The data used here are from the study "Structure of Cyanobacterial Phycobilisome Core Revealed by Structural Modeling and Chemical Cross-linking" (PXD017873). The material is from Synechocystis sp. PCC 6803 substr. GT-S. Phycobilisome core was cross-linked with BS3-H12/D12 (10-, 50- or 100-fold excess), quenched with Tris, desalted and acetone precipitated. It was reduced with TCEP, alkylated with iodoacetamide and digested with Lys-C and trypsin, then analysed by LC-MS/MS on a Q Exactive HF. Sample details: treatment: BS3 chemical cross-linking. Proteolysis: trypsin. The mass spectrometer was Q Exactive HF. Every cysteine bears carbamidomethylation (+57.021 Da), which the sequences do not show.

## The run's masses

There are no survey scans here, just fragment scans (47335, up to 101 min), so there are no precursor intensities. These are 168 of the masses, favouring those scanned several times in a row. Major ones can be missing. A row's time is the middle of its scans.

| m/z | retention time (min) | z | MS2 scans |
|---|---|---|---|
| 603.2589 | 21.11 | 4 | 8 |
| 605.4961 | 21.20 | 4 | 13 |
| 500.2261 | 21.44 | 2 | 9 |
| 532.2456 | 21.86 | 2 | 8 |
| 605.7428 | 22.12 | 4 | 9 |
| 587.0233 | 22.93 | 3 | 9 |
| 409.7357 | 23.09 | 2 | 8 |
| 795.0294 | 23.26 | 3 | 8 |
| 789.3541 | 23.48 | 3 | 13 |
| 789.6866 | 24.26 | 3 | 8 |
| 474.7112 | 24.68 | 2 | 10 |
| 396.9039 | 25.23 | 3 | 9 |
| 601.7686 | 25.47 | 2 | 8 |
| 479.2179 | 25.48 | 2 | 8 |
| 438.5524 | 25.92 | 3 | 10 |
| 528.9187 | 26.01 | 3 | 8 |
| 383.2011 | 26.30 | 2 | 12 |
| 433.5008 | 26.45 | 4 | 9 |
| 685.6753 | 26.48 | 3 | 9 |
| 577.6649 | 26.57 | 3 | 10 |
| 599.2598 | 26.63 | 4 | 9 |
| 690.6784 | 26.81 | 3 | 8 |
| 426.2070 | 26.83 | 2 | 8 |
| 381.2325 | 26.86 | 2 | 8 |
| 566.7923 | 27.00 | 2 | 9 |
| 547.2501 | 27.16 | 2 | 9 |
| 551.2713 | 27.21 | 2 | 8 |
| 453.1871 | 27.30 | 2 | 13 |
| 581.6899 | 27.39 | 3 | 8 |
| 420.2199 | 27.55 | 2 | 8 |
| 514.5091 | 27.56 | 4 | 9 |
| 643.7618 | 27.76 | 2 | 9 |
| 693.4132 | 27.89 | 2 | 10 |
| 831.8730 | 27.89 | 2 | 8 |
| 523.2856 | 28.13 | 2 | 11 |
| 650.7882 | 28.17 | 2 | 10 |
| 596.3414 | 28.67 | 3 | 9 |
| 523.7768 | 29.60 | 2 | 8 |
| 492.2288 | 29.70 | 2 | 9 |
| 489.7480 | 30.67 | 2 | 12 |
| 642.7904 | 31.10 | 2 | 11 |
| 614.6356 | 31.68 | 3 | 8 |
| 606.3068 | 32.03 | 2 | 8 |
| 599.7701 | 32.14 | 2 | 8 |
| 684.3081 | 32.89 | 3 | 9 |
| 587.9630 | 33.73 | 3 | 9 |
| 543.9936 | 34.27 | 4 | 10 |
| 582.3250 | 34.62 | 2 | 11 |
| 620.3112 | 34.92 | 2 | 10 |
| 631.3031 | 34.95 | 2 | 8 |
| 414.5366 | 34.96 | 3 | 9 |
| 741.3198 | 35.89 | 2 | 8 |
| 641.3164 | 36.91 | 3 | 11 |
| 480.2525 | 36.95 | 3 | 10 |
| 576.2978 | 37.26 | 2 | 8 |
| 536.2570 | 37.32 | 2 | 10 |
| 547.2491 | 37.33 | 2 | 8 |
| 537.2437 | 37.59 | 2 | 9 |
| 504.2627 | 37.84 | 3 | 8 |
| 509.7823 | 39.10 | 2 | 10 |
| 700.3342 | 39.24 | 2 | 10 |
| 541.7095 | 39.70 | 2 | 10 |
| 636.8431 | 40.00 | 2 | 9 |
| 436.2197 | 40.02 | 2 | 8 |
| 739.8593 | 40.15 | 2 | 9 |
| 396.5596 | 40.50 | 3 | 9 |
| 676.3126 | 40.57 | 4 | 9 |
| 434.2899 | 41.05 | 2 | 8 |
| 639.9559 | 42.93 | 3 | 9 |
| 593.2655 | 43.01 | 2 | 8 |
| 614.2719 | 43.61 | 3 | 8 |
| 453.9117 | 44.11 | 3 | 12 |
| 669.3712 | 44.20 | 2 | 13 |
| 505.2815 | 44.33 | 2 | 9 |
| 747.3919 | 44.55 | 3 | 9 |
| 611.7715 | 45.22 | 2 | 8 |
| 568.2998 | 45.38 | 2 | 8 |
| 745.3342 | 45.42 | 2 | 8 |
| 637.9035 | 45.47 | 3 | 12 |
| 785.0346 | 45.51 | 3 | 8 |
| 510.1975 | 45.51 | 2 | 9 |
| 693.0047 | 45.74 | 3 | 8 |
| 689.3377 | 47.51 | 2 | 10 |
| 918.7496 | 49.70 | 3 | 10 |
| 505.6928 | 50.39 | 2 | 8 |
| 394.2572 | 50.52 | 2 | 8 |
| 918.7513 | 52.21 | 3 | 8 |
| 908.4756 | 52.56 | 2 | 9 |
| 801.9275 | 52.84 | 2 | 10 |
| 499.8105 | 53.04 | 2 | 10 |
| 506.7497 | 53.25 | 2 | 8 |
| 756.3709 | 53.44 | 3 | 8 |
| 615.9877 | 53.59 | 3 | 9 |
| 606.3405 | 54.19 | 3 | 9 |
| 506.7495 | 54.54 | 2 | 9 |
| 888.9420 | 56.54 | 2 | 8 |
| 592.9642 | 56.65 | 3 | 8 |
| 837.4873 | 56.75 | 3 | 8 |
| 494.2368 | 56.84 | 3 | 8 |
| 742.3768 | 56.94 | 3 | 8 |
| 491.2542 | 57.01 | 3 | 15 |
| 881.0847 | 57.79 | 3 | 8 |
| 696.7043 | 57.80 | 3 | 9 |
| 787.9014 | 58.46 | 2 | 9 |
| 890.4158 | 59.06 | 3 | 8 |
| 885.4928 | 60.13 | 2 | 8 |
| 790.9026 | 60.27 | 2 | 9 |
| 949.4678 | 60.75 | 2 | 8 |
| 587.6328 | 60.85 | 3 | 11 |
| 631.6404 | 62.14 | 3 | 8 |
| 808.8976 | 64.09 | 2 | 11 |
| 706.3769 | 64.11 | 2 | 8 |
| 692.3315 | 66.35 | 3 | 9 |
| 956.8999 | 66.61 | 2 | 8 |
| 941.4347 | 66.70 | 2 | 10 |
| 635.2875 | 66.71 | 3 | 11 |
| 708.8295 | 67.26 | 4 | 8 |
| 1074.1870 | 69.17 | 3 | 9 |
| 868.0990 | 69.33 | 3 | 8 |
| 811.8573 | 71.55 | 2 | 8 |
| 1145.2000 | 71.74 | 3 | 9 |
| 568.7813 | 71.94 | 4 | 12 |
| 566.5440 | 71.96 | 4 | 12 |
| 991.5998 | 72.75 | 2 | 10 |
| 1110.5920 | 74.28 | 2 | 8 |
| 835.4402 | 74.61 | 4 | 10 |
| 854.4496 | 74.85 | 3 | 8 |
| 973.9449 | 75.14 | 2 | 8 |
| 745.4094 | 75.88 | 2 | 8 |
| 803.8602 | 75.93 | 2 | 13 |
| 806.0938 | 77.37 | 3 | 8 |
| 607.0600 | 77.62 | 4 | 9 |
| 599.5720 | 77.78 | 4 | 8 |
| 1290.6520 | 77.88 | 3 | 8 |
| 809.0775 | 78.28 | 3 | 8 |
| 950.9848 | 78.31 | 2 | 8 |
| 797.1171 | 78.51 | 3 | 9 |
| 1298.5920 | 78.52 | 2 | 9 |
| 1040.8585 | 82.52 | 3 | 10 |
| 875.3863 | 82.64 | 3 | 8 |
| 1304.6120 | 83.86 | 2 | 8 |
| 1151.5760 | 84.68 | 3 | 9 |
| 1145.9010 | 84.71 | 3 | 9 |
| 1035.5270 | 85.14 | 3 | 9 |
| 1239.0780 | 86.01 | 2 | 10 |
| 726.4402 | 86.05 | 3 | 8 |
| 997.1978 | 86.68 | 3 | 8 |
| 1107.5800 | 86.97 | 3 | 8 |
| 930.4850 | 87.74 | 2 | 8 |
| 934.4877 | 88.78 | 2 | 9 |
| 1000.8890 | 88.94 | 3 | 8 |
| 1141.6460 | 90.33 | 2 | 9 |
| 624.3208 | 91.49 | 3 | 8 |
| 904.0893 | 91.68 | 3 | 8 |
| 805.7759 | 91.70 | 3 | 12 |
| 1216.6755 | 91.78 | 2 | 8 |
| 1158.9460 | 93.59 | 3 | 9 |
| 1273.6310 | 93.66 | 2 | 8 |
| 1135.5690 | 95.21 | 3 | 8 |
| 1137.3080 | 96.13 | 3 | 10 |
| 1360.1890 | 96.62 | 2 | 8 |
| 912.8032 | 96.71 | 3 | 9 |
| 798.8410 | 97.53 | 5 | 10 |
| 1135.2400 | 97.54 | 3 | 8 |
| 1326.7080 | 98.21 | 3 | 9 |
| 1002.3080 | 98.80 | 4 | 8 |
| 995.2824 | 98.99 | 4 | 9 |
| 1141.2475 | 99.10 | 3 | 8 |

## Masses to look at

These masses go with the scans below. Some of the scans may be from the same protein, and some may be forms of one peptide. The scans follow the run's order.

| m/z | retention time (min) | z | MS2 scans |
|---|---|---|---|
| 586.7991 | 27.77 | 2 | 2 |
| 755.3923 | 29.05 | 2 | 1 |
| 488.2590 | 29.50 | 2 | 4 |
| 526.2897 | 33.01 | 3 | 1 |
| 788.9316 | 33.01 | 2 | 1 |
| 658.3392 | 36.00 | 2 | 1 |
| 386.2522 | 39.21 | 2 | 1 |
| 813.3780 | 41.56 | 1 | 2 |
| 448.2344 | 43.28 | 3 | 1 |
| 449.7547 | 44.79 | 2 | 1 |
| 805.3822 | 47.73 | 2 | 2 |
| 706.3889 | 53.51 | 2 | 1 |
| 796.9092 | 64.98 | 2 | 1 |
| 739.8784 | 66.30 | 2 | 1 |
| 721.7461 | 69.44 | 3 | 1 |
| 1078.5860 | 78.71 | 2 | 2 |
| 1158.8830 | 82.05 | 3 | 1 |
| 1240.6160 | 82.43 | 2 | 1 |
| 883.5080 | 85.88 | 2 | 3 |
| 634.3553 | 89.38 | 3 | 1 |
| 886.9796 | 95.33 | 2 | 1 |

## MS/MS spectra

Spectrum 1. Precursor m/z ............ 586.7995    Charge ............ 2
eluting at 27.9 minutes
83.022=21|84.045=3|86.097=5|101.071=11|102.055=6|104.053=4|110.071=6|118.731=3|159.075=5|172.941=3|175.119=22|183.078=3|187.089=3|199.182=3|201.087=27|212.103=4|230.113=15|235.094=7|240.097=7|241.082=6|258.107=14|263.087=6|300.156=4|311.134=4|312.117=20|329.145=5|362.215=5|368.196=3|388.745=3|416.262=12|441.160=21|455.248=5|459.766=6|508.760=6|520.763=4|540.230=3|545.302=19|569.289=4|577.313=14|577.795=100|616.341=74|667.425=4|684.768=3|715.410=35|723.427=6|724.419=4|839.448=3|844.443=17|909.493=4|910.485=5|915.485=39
Suggested sequence: QEAEVAEIQR, 0.99
Source protein: Flotillin family inner membrane protein sll1021 (sll1021, P72929)
Fragment assignments:
ion	m/z
imm E-H2O	84.045
imm L/I	86.097
a1	101.071
imm E	102.055
y1	175.119
internal EA-H2O	183.078
internal EA	201.087
a2	230.113
b2-H2O	240.097
b2-NH3	241.082
b2	258.107
y5-NH3^2+	300.156
b3-H2O	311.134
b3-NH3	312.117
b3	329.145
y3	416.262
b4-NH3	441.160
b5-NH3	540.230
y4	545.302
precursor-H2O^2+	577.795
y5	616.341
y6	715.410
y7	844.443
y8	915.485

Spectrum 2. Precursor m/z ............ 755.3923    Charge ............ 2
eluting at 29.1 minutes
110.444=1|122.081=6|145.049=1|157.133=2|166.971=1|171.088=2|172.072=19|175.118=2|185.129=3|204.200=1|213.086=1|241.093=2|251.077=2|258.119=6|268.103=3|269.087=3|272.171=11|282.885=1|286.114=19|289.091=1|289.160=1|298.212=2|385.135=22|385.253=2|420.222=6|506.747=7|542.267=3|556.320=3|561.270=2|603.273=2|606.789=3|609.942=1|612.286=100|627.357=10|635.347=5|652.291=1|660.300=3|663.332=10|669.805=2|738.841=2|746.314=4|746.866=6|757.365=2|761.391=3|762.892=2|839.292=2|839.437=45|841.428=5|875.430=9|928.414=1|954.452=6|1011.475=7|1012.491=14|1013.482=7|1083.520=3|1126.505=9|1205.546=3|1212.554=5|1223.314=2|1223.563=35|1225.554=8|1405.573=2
Suggested sequence: AIIEAHNSLSNANR, 0.99
Source protein: Flotillin family inner membrane protein sll1021 (sll1021, P72929)
Fragment assignments:
ion	m/z
a2	157.133
y1	175.118
b2	185.129
y2	289.160
b3	298.212
y9^2+	506.747
y10^2+	542.267
y5	561.270
y11^2+	606.789
b6	635.347
y12^2+	663.332
precursor-NH3^2+	746.866
y7	761.391
y8	875.430
y9	1012.491
y10	1083.520
y11	1212.554

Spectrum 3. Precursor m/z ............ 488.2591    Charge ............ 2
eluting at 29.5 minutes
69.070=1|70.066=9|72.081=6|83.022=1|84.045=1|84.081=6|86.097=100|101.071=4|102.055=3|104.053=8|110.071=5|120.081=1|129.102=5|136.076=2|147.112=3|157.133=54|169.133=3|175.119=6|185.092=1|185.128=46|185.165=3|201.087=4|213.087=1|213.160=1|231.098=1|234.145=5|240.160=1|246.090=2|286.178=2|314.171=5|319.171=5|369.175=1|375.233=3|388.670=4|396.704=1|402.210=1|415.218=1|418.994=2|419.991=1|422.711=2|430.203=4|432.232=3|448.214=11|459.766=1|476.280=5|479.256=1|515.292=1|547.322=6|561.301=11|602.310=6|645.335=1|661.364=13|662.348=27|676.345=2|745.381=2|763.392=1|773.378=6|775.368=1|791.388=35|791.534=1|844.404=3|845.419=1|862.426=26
Suggested sequence: LATEEERK, 0.75
Fragment assignments:
ion	m/z
imm E-H2O	84.045
imm K-NH3	84.081
imm L/I	86.097
imm E	102.055
y1-H2O	129.102
y1	147.112
a2	157.133
b2	185.128
internal TE-H2O	213.087
internal TE	231.098
b3	286.178
b4	415.218
y7-H2O^2+	422.711
precursor-H2O^2+	479.256
y4	561.301
y6-H2O	773.378
y6	791.388
y7	862.426

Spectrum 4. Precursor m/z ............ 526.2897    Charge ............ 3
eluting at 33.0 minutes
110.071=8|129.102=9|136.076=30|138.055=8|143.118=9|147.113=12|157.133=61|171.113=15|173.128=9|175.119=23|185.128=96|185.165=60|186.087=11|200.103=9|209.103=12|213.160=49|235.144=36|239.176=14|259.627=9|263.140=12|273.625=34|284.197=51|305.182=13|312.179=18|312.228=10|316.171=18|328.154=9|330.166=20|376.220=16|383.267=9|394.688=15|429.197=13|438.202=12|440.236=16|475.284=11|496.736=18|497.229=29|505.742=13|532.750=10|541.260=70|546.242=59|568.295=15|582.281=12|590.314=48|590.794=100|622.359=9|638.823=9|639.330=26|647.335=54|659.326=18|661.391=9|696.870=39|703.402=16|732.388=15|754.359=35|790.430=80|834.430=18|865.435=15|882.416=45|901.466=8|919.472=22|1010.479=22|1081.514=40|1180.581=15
Suggested sequence: LAVIVAQQDAQQHR, 0.99
Source protein: Flotillin family inner membrane protein sll1021 (sll1021, P72929)
Fragment assignments:
ion	m/z
imm H	110.071
internal AV-CO	143.118
a2	157.133
internal AV	171.113
y1	175.119
b2	185.128
internal VI-CO	185.165
internal AQ	200.103
internal VI	213.160
b3	284.197
y2	312.179
internal VIV	312.228
internal AVIV	383.267
y3	440.236
y8-H2O^2+	496.736
y8-NH3^2+	497.229
y8^2+	505.742
y9-NH3^2+	532.750
y9^2+	541.260
y4	568.295
y10-NH3^2+	582.281
y10^2+	590.794
y11-NH3^2+	638.823
y5	639.330
y11^2+	647.335
y12^2+	696.870
y13^2+	732.388
y6	754.359
y7	882.416
y8	1010.479
y9	1081.514
y10	1180.581

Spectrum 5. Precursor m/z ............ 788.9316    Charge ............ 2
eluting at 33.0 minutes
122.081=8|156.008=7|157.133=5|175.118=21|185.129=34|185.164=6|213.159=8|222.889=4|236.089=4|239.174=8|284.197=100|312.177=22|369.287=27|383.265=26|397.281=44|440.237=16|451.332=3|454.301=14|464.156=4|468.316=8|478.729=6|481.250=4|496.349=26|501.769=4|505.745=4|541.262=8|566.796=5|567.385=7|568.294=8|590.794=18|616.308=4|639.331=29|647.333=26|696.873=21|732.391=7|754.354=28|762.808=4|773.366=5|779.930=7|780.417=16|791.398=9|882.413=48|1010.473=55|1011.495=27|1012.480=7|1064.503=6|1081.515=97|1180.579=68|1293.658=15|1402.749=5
The same neutral mass as scan 4, in a different charge state and at about the same time. Shared peaks include that scan's y8^2+, y9, y9^2+, y10, y10^2+, y11^2+, y12^2+ and y13^2+.
Suggested sequence: LAVIVAQQDAQQHR, 0.99
Source protein: Flotillin family inner membrane protein sll1021 (sll1021, P72929)
Fragment assignments:
ion	m/z
a2	157.133
y1	175.118
b2	185.129
internal VI-CO	185.164
internal VI	213.159
b3	284.197
y2	312.177
a4	369.287
internal AVIV	383.265
b4	397.281
y3	440.237
b5	496.349
y8^2+	505.745
y9^2+	541.262
b6	567.385
y4	568.294
y10^2+	590.794
y5	639.331
y11^2+	647.333
y12^2+	696.873
y13^2+	732.391
y6	754.354
precursor-H2O^2+	779.930
precursor-NH3^2+	780.417
y7	882.413
y8	1010.473
y9-NH3	1064.503
y9	1081.515
y10	1180.579
y11	1293.658
b13	1402.749

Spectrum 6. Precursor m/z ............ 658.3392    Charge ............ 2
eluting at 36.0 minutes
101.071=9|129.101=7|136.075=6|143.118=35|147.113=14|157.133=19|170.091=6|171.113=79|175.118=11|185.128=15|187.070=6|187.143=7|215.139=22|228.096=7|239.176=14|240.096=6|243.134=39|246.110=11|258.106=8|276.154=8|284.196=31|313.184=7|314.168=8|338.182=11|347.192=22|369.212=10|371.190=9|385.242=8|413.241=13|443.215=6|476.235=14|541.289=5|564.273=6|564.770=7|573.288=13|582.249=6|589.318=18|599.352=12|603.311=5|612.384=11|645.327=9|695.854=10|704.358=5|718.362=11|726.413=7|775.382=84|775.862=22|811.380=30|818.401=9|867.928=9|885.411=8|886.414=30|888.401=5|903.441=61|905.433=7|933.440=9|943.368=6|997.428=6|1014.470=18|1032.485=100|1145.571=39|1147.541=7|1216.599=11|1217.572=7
Suggested sequence: VAIEQGELEAEK, 0.99
Source protein: Flotillin family inner membrane protein sll1021 (sll1021, P72929)
Fragment assignments:
ion	m/z
imm Q	101.071
y1-H2O	129.101
a2	143.118
y1	147.113
internal AI-CO	157.133
b2	171.113
internal AI	185.128
internal GE	187.070
internal IE-CO	215.139
internal EQ-H2O	240.096
internal IE	243.134
internal EQ	258.106
y2	276.154
b3	284.196
internal AIE	314.168
y3	347.192
internal IEQ	371.190
a4	385.242
b4	413.241
y8-H2O^2+	443.215
y4	476.235
y10-NH3^2+	564.770
y10^2+	573.288
y5	589.318
y6	718.362
y7	775.382
y8-NH3	886.414
y8	903.441
y9-H2O	1014.470
y9	1032.485
y10	1145.571
y11	1216.599

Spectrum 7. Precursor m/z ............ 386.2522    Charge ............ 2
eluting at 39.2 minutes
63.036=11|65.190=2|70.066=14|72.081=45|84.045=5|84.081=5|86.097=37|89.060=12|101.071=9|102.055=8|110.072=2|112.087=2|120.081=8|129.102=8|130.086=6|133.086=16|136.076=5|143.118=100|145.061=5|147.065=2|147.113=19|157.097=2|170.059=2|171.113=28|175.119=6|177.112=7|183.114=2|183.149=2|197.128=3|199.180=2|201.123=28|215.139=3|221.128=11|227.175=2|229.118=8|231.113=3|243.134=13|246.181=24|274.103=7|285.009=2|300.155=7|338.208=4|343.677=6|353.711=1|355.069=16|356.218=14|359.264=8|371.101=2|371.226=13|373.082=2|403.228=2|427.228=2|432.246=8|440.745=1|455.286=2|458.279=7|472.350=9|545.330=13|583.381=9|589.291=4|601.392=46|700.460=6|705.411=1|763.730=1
Suggested sequence: AVELLVK, 0.99
Source protein: Slr1506 protein (slr1506, P73946)
Fragment assignments:
ion	m/z
imm V	72.081
imm E-H2O	84.045
imm K-NH3	84.081
imm L/I	86.097
imm E	102.055
y1-H2O	129.102
y1-NH3	130.086
a2	143.118
y1	147.113
b2	171.113
internal LL-CO	199.180
internal VE-CO	201.123
internal EL-CO	215.139
internal LL	227.175
internal VE	229.118
internal EL	243.134
y2	246.181
b3	300.155
internal ELL-H2O	338.208
internal ELL	356.218
y3	359.264
internal VELL	455.286
y4	472.350
y5-H2O	583.381
y5	601.392
y6	700.460

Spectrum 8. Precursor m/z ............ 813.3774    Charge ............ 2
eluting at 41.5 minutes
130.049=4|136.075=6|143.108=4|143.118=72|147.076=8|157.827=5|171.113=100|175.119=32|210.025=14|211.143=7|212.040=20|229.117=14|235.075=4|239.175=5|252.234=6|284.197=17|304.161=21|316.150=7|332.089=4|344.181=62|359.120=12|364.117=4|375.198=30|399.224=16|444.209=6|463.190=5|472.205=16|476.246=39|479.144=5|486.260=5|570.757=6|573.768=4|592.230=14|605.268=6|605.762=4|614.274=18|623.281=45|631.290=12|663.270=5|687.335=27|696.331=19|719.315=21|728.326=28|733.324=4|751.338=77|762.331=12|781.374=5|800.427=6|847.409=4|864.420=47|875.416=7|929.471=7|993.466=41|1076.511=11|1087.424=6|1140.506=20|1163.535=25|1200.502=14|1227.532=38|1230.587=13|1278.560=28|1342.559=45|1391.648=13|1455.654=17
Suggested sequence: AVLDSM(+15.99)ELQM(+15.99)TAER, 0.99
Source protein: Uncharacterized protein slr1128 (slr1128, P72655)
Fragment assignments:
ion	m/z
a2	143.118
b2	171.113
y1	175.119
internal LD	229.117
internal SM(+15.99)	235.075
b3	284.197
y2	304.161
internal LDS	316.150
internal SM(+15.99)E	364.117
y3	375.198
b4	399.224
y4	476.246
internal DSM(+15.99)E	479.144
b5	486.260
y9^2+	570.757
y5-H2O	605.268
y10-NH3^2+	605.762
y10^2+	614.274
y5	623.281
y11-NH3^2+	663.270
y12-CH4SO^2+	696.331
y12-H2O^2+	719.315
y12^2+	728.326
y6-H2O	733.324
y6	751.338
b7	762.331
precursor-CH4SO^2+	781.374
y7-CH4SO	800.427
y7	864.420
b8	875.416
y8-CH4SO	929.471
y8	993.466
y9	1140.506
y10-CH4SO	1163.535
y10	1227.532
y11-CH4SO	1278.560
y11	1342.559
y12-CH4SO	1391.648
y12	1455.654

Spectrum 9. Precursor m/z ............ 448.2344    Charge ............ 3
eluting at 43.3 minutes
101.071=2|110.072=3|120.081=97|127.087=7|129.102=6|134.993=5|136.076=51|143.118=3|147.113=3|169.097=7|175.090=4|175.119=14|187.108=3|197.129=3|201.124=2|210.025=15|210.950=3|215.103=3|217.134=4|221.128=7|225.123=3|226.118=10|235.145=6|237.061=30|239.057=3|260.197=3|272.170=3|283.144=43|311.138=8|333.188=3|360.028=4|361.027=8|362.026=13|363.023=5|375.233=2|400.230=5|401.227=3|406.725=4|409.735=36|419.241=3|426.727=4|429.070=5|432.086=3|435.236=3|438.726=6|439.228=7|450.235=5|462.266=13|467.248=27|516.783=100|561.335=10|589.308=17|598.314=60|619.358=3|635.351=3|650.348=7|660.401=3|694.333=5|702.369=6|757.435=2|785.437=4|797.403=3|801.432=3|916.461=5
Suggested sequence: FYVDVYRPQR, 0.99
Source protein: Slr1506 protein (slr1506, P73946)
Fragment assignments:
ion	m/z
imm Q	101.071
imm F	120.081
imm Y	136.076
y1	175.119
internal VD-CO	187.108
internal VD	215.103
internal PQ	226.118
a2	283.144
b2	311.138
y3	400.230
y6^2+	409.735
internal VYR	419.241
y7^2+	467.248
y8^2+	516.783
y9-H2O^2+	589.308
y9^2+	598.314
y5-NH3	702.369
y6-NH3	801.432
y7-NH3	916.461

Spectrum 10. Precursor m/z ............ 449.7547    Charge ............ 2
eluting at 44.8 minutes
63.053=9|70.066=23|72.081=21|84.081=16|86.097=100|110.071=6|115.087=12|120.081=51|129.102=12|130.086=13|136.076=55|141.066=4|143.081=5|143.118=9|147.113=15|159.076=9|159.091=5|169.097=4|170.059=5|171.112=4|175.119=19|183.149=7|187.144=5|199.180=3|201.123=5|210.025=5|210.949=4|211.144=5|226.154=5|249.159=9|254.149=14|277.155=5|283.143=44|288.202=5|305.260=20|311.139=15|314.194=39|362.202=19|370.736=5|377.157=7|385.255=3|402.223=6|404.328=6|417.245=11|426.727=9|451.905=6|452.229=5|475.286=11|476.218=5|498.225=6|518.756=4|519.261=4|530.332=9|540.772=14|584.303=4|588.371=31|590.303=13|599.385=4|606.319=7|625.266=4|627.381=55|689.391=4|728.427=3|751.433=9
Suggested sequence: FYLISQK, 0.99
Source protein: Slr1506 protein (slr1506, P73946)
Fragment assignments:
ion	m/z
imm K-NH3	84.081
imm L/I	86.097
imm F	120.081
y1-H2O	129.102
y1-NH3	130.086
imm Y	136.076
y1	147.113
internal IS	201.123
internal YL-CO	249.159
internal YL	277.155
a2	283.143
b2	311.139
y3	362.202
y4	475.286
y5	588.371
y6	751.433

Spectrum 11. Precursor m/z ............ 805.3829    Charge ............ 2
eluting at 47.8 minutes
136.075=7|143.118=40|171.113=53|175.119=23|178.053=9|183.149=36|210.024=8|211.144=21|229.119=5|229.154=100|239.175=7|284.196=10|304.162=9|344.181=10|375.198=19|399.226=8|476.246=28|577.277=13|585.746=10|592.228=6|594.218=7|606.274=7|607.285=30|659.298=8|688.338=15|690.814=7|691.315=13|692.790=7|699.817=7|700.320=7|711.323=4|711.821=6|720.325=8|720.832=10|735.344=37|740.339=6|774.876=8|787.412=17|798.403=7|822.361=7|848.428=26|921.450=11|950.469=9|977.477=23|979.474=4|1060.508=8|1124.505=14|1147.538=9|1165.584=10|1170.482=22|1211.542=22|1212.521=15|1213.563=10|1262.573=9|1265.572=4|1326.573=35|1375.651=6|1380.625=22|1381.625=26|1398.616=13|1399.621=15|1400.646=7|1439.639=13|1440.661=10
Against scan 8, the neutral mass is about 15.99 Da lighter. Recurring here: that scan's b2, b3, b4, y1, y2, y3 and y4. Moved by the same mass: that scan's y5 to 607.285, y6 to 735.344, y7 to 848.428, y8 to 977.477, y9 to 1124.505.
Suggested sequence: AVLDSM(+15.99)ELQMTAER, 0.99
Source protein: Uncharacterized protein slr1128 (slr1128, P72655)
Fragment assignments:
ion	m/z
a2	143.118
b2	171.113
y1	175.119
internal LD	229.119
b3	284.196
y2	304.162
y3	375.198
b4	399.226
y4	476.246
y10^2+	606.274
y5	607.285
y12-H2O^2+	711.323
y12-NH3^2+	711.821
y12^2+	720.325
y12^2+ M+1	720.832
y6	735.344
y7	848.428
y8	977.477
y9-CH4SO	1060.508
y9	1124.505
y10-CH4SO	1147.538
y10	1211.542
y11-CH4SO	1262.573
y11	1326.573
y12-CH4SO	1375.651
y12	1439.639

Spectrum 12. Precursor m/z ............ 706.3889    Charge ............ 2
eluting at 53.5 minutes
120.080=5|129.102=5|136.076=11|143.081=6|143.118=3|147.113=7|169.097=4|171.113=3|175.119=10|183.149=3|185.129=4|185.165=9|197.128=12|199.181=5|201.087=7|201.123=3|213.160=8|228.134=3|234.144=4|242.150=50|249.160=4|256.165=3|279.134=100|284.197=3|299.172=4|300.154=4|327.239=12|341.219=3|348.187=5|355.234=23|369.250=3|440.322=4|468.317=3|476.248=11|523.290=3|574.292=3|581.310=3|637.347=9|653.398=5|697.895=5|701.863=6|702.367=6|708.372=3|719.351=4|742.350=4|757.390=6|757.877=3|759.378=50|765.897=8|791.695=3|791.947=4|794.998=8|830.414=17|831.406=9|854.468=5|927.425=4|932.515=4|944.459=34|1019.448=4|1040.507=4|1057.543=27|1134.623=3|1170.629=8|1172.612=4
Suggested sequence: AAVILNAPWGANSK, 0.99
Source protein: Slr1506 protein (slr1506, P73946)
Fragment assignments:
ion	m/z
y1-H2O	129.102
b2	143.081
internal AV-CO	143.118
y1	147.113
internal AP	169.097
internal AV	171.113
internal VI-CO	185.165
internal VI	213.160
internal LN	228.134
y2	234.144
b3	242.150
internal AVI	284.197
internal LNA	299.172
a4	327.239
internal ILN	341.219
y3	348.187
b4	355.234
a5	440.322
b5	468.317
y5	476.248
b7	653.398
y7-NH3	742.350
y7	759.378
y8	830.414
y9-NH3	927.425
y9	944.459
y10-NH3	1040.507
y10	1057.543
y11	1170.629

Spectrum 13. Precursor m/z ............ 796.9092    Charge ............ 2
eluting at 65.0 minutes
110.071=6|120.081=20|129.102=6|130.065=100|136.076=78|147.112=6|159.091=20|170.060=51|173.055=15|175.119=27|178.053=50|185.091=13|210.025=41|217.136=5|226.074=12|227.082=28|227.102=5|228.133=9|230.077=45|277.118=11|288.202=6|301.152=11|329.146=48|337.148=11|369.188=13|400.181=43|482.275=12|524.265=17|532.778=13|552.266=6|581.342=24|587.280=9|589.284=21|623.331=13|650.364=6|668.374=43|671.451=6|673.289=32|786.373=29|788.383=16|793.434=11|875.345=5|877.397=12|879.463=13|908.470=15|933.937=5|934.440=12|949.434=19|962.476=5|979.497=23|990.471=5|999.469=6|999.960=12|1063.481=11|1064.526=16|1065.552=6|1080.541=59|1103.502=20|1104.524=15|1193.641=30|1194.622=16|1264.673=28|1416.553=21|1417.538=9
Suggested sequence: DNVAITADAVVYWR, 0.99
Source protein: Uncharacterized protein slr1128 (slr1128, P72655)
Fragment assignments:
ion	m/z
imm Y	136.076
imm W	159.091
y1	175.119
b2	230.077
a3	301.152
b3	329.146
b4	400.181
y3	524.265
y4	623.331
precursor-NH3^2+	788.383
y6	793.434
y7	908.470
y8-NH3	962.476
y8	979.497
y9	1080.541
y10	1193.641
y11	1264.673

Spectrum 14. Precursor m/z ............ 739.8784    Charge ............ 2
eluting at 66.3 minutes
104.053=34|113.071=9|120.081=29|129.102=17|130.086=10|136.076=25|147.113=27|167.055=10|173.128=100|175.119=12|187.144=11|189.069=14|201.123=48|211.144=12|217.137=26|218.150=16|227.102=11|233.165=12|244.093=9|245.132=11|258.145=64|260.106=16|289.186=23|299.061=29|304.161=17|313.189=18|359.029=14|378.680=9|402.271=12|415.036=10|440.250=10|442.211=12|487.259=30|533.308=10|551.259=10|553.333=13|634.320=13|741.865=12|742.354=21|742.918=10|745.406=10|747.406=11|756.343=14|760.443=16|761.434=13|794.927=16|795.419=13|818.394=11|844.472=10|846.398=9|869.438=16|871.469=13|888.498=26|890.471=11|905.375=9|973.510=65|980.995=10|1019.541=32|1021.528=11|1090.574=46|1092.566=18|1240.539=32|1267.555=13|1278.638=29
Suggested sequence: SIGMAMQNLMLAAK, 0.99
Source protein: Protein DrgA (drgA, Q55233)
Fragment assignments:
ion	m/z
imm M	104.053
y1-H2O	129.102
y1-NH3	130.086
y1	147.113
a2	173.128
internal GM	189.069
b2	201.123
internal LM-CO	217.137
y2	218.150
internal LM	245.132
b3	258.145
internal MQ	260.106
y3	289.186
y4	402.271
b5-H2O	442.211
y5	533.308
y7	760.443
y8-NH3	871.469
y8	888.498
y9	1019.541
y10	1090.574
y12	1278.638

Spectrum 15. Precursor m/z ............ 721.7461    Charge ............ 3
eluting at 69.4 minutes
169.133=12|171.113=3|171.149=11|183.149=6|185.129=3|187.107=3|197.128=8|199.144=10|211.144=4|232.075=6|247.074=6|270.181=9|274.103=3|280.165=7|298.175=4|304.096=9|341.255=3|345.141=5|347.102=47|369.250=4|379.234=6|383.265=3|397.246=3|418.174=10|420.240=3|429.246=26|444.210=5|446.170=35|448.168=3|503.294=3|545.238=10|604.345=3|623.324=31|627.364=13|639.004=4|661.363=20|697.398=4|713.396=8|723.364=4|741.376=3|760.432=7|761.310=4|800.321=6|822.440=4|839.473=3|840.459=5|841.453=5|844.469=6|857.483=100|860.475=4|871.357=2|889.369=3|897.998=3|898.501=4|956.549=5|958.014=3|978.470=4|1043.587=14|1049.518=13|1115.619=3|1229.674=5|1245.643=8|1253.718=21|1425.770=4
Suggested sequence: VVAVLAANPVNSAIFGVSGLHK, 0.90
Source protein: Slr1506 protein (slr1506, P73946)
Fragment assignments:
ion	m/z
a2	171.149
b2	199.144
b3	270.181
a4	341.255
b4	369.250
y7	697.398
y14^2+	713.396
y17^2+	841.453
y8	844.469
y18^2+	897.998
y18^2+ M+1	898.501
y11	1115.619
y12	1229.674

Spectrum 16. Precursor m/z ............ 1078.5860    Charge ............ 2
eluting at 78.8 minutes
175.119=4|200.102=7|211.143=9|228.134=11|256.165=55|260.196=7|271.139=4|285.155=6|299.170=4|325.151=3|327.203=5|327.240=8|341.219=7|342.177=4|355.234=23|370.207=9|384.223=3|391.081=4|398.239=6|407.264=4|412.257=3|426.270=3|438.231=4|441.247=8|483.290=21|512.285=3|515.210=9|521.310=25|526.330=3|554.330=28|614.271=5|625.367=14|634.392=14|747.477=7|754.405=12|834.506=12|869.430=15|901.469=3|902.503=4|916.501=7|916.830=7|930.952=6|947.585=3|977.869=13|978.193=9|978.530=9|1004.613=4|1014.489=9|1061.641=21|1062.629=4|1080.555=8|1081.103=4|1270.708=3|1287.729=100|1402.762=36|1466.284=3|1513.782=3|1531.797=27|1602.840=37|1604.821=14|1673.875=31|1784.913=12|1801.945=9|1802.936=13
Suggested sequence: AAIVQAAEDPEGGLSLINFIK, 0.99
Source protein: Slr1506 protein (slr1506, P73946)
Fragment assignments:
ion	m/z
internal QA	200.102
internal VQ	228.134
b3	256.165
y2	260.196
internal QAA	271.139
internal VQA	299.170
a4	327.240
internal IVQ	341.219
b4	355.234
internal VQAA	370.207
y3	407.264
internal AIVQ	412.257
b5	483.290
y4	521.310
b6	554.330
b7	625.367
y5	634.392
y6	747.477
b8	754.405
y7	834.506
b9	869.430
y17^2+	901.469
y8	947.585
y9	1004.613
y10	1061.641
y12-NH3	1270.708
y12	1287.729
y13	1402.762
y14-H2O	1513.782
y14	1531.797
y15	1602.840
y16	1673.875
y17-NH3	1784.913
y17	1801.945
y17 M+1	1802.936

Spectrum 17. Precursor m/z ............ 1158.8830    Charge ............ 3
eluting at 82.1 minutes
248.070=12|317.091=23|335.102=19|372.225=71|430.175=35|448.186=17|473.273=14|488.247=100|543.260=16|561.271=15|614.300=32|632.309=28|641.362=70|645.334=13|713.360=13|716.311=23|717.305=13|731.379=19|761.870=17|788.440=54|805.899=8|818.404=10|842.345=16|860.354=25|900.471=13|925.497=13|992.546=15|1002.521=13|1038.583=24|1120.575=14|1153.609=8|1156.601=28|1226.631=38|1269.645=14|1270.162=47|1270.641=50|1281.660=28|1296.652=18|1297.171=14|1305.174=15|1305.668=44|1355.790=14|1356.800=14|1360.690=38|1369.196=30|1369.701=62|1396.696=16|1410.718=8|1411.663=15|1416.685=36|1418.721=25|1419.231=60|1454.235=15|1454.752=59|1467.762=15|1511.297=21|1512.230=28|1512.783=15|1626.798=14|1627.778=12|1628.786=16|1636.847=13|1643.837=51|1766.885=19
Suggested sequence: VGLTLNNIAISEIEESDTYDENNFFDAQGVR selected as M+1, 0.40
Source protein: Flotillin family inner membrane protein sll1021 (sll1021, P72929), if the peptide is right
Fragment assignments:
ion	m/z
y6	645.334

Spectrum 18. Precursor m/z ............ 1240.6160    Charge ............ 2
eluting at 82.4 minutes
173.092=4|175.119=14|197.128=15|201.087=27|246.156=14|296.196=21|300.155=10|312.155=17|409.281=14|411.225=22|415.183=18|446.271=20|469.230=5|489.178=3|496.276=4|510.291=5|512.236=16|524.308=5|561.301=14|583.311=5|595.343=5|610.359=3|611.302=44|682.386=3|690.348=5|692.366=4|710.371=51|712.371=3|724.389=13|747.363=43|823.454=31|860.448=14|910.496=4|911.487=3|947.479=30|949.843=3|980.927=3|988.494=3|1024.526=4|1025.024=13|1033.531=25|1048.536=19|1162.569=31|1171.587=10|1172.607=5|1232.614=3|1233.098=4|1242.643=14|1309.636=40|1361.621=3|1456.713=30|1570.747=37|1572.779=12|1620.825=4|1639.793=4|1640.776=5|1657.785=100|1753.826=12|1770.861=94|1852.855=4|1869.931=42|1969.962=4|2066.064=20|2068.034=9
Suggested sequence: AEVDPVVLSNFFNTSLGEDSLAR, 0.99
Source protein: Slr1506 protein (slr1506, P73946)
Fragment assignments:
ion	m/z
a2	173.092
y1	175.119
internal PV	197.128
b2	201.087
y2	246.156
internal PVV	296.196
b3	300.155
internal VDP	312.155
internal PVVL	409.281
internal VDPV	411.225
b4	415.183
y4	446.271
b5	512.236
y5	561.301
a6	583.311
internal PVVLSN	610.359
b6	611.302
y6	690.348
b7-H2O	692.366
b7	710.371
y7	747.363
b8	823.454
y8	860.448
b9	910.496
y9	947.479
b10	1024.526
y19-NH3^2+	1025.024
y19^2+	1033.531
y10	1048.536
y11	1162.569
b11	1171.587
y12	1309.636
y13	1456.713
y14	1570.747
y15	1657.785
y16-NH3	1753.826
y16	1770.861
y17	1869.931
y19	2066.064

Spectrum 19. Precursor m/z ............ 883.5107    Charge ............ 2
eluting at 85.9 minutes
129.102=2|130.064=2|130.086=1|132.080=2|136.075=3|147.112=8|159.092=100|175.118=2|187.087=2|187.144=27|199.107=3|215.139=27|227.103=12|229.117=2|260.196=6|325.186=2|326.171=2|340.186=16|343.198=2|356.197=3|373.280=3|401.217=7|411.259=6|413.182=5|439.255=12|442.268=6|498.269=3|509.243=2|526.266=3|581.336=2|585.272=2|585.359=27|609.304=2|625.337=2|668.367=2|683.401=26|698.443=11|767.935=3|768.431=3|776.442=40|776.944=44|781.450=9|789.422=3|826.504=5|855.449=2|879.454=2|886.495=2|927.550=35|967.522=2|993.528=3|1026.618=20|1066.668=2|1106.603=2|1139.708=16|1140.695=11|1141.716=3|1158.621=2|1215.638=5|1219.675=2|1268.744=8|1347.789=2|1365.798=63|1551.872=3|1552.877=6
Suggested sequence: TIWPELVTQLPDLIK, 0.99
Source protein: Flotillin family inner membrane protein sll1021 (sll1021, P72929)
Fragment assignments:
ion	m/z
y1-H2O	129.102
y1-NH3	130.086
y1	147.112
imm W	159.092
a2	187.144
internal PE-CO	199.107
b2	215.139
internal PE	227.103
internal DL	229.117
y2	260.196
internal TQL-H2O	325.186
internal LPD	326.171
internal PEL	340.186
internal TQL	343.198
y3	373.280
b3	401.217
internal WPE	413.182
internal PELV	439.255
internal LVTQ	442.268
b4	498.269
internal IWPE	526.266
y5	585.359
b5-H2O	609.304
y12^2+	683.401
y6	698.443
y13-NH3^2+	767.935
y13-NH3^2+ M+1	768.431
y13^2+	776.442
y13^2+ M+1	776.944
y7	826.504
y8	927.550
y9	1026.618
y10	1139.708
y11	1268.744
y12-H2O	1347.789
y12	1365.798
y13	1551.872

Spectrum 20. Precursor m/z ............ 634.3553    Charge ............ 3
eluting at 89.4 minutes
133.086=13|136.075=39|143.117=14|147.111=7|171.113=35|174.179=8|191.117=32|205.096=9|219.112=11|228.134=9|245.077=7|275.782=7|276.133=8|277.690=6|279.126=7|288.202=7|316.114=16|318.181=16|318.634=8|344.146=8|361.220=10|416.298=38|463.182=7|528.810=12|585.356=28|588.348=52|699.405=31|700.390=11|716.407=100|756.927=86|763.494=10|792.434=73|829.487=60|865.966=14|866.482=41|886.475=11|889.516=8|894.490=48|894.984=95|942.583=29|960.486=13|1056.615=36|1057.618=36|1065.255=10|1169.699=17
Suggested sequence: LGFADEVLNLIQGDLRK, 0.99
Source protein: Flotillin family inner membrane protein sll1021 (sll1021, P72929)
Fragment assignments:
ion	m/z
a2	143.117
y1	147.111
b2	171.113
internal FA-CO	191.117
internal GF	205.096
internal FA	219.112
internal LN	228.134
internal DE	245.077
internal GFA	276.133
internal ADE	316.114
b3	318.181
internal DEV	344.146
y3	416.298
internal FADE	463.182
y9^2+	528.810
y10^2+	585.356
y5	588.348
y12^2+	699.405
y6	716.407
y13^2+	756.927
y14^2+	792.434
y7	829.487
y15^2+	865.966
y16^2+	894.490
y16^2+ M+1	894.984
y8	942.583
y9	1056.615
y9 M+1	1057.618
y10	1169.699

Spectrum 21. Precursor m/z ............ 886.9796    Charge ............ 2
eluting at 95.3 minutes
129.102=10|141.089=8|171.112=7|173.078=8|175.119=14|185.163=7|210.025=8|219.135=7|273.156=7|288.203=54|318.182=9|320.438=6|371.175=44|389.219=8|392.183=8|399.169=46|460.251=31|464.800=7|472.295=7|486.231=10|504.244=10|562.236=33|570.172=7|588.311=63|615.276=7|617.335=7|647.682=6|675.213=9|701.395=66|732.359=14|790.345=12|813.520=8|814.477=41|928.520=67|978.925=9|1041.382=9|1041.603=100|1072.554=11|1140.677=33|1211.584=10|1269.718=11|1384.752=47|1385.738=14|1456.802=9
Relative to scan 20, this peptide measures about 128.10 Da lighter. Recurring here: scan 20's b2 and b3. Shifted by that mass: scan 20's y3 to 288.203 (y2 here), y5 to 460.251 (y4 here), y6 to 588.311 (y5 here), y7 to 701.395 (y6 here), y8 to 814.477 (y7 here).
Suggested sequence: LGFADEVLNLIQGDLR, 0.99
Source protein: Flotillin family inner membrane protein sll1021 (sll1021, P72929)
Fragment assignments:
ion	m/z
b2	171.112
y1	175.119
y2	288.203
b3	318.182
b4	389.219
y4	460.251
b5-H2O	486.231
b5	504.244
y5	588.311
b6-H2O	615.276
y6	701.395
b7	732.359
y7	814.477
y8	928.520
y9	1041.603
b10	1072.554
y10	1140.677
y11	1269.718
y12	1384.752

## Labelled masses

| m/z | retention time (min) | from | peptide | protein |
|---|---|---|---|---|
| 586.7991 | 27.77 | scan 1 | QEAEVAEIQR | sll1021 |
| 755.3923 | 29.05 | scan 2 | AIIEAHNSLSNANR | sll1021 |
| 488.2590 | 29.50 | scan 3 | LATEEERK (uncertain) | - |
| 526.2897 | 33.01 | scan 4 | LAVIVAQQDAQQHR | sll1021 |
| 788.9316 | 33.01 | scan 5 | LAVIVAQQDAQQHR | sll1021 |
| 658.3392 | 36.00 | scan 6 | VAIEQGELEAEK | sll1021 |
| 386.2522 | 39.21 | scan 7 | AVELLVK | Slr1506 protein (P73946) |
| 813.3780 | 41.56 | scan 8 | AVLDSM(+15.99)ELQM(+15.99)TAER | slr1128 |
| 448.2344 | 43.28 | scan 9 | FYVDVYRPQR | Slr1506 protein (P73946) |
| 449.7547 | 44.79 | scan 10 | FYLISQK | Slr1506 protein (P73946) |
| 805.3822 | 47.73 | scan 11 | AVLDSM(+15.99)ELQMTAER | slr1128 |
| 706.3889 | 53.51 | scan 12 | AAVILNAPWGANSK | Slr1506 protein (P73946) |
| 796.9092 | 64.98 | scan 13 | DNVAITADAVVYWR | slr1128 |
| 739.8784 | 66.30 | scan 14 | SIGMAMQNLMLAAK | drgA |
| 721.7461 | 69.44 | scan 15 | VVAVLAANPVNSAIFGVSGLHK | Slr1506 protein (P73946) |
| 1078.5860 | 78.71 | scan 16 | AAIVQAAEDPEGGLSLINFIK | Slr1506 protein (P73946) |
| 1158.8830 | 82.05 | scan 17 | VGLTLNNIAISEIEESDTYDENNFFDAQGVR selected as M+1 (only a guess) | sll1021, if the peptide is right |
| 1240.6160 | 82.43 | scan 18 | AEVDPVVLSNFFNTSLGEDSLAR | Slr1506 protein (P73946) |
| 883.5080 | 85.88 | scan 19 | TIWPELVTQLPDLIK | sll1021 |
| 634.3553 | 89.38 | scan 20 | LGFADEVLNLIQGDLRK | sll1021 |
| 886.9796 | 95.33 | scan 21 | LGFADEVLNLIQGDLR | sll1021 |

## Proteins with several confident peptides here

- Scans 1, 2, 4, 5, 6, 19, 20 and 21: 7 peptides of Flotillin family inner membrane protein sll1021 (sll1021, P72929). These scans cover residues 214-230, 283-294, 396-405, 474-487, 539-552 and 559-573 of its 673 residues. Scan 17 may belong here too.
- Scans 7, 9, 10, 12, 15, 16 and 18: 7 peptides of Slr1506 protein (slr1506, P73946). These scans cover residues 134-170, 175-195, 214-220, 276-285, 443-464 and 582-588 of its 622 residues.
- Scans 8, 11 and 13: 2 peptides of Uncharacterized protein slr1128 (slr1128, P72655). These scans cover residues 77-90 and 167-180 of its 321 residues.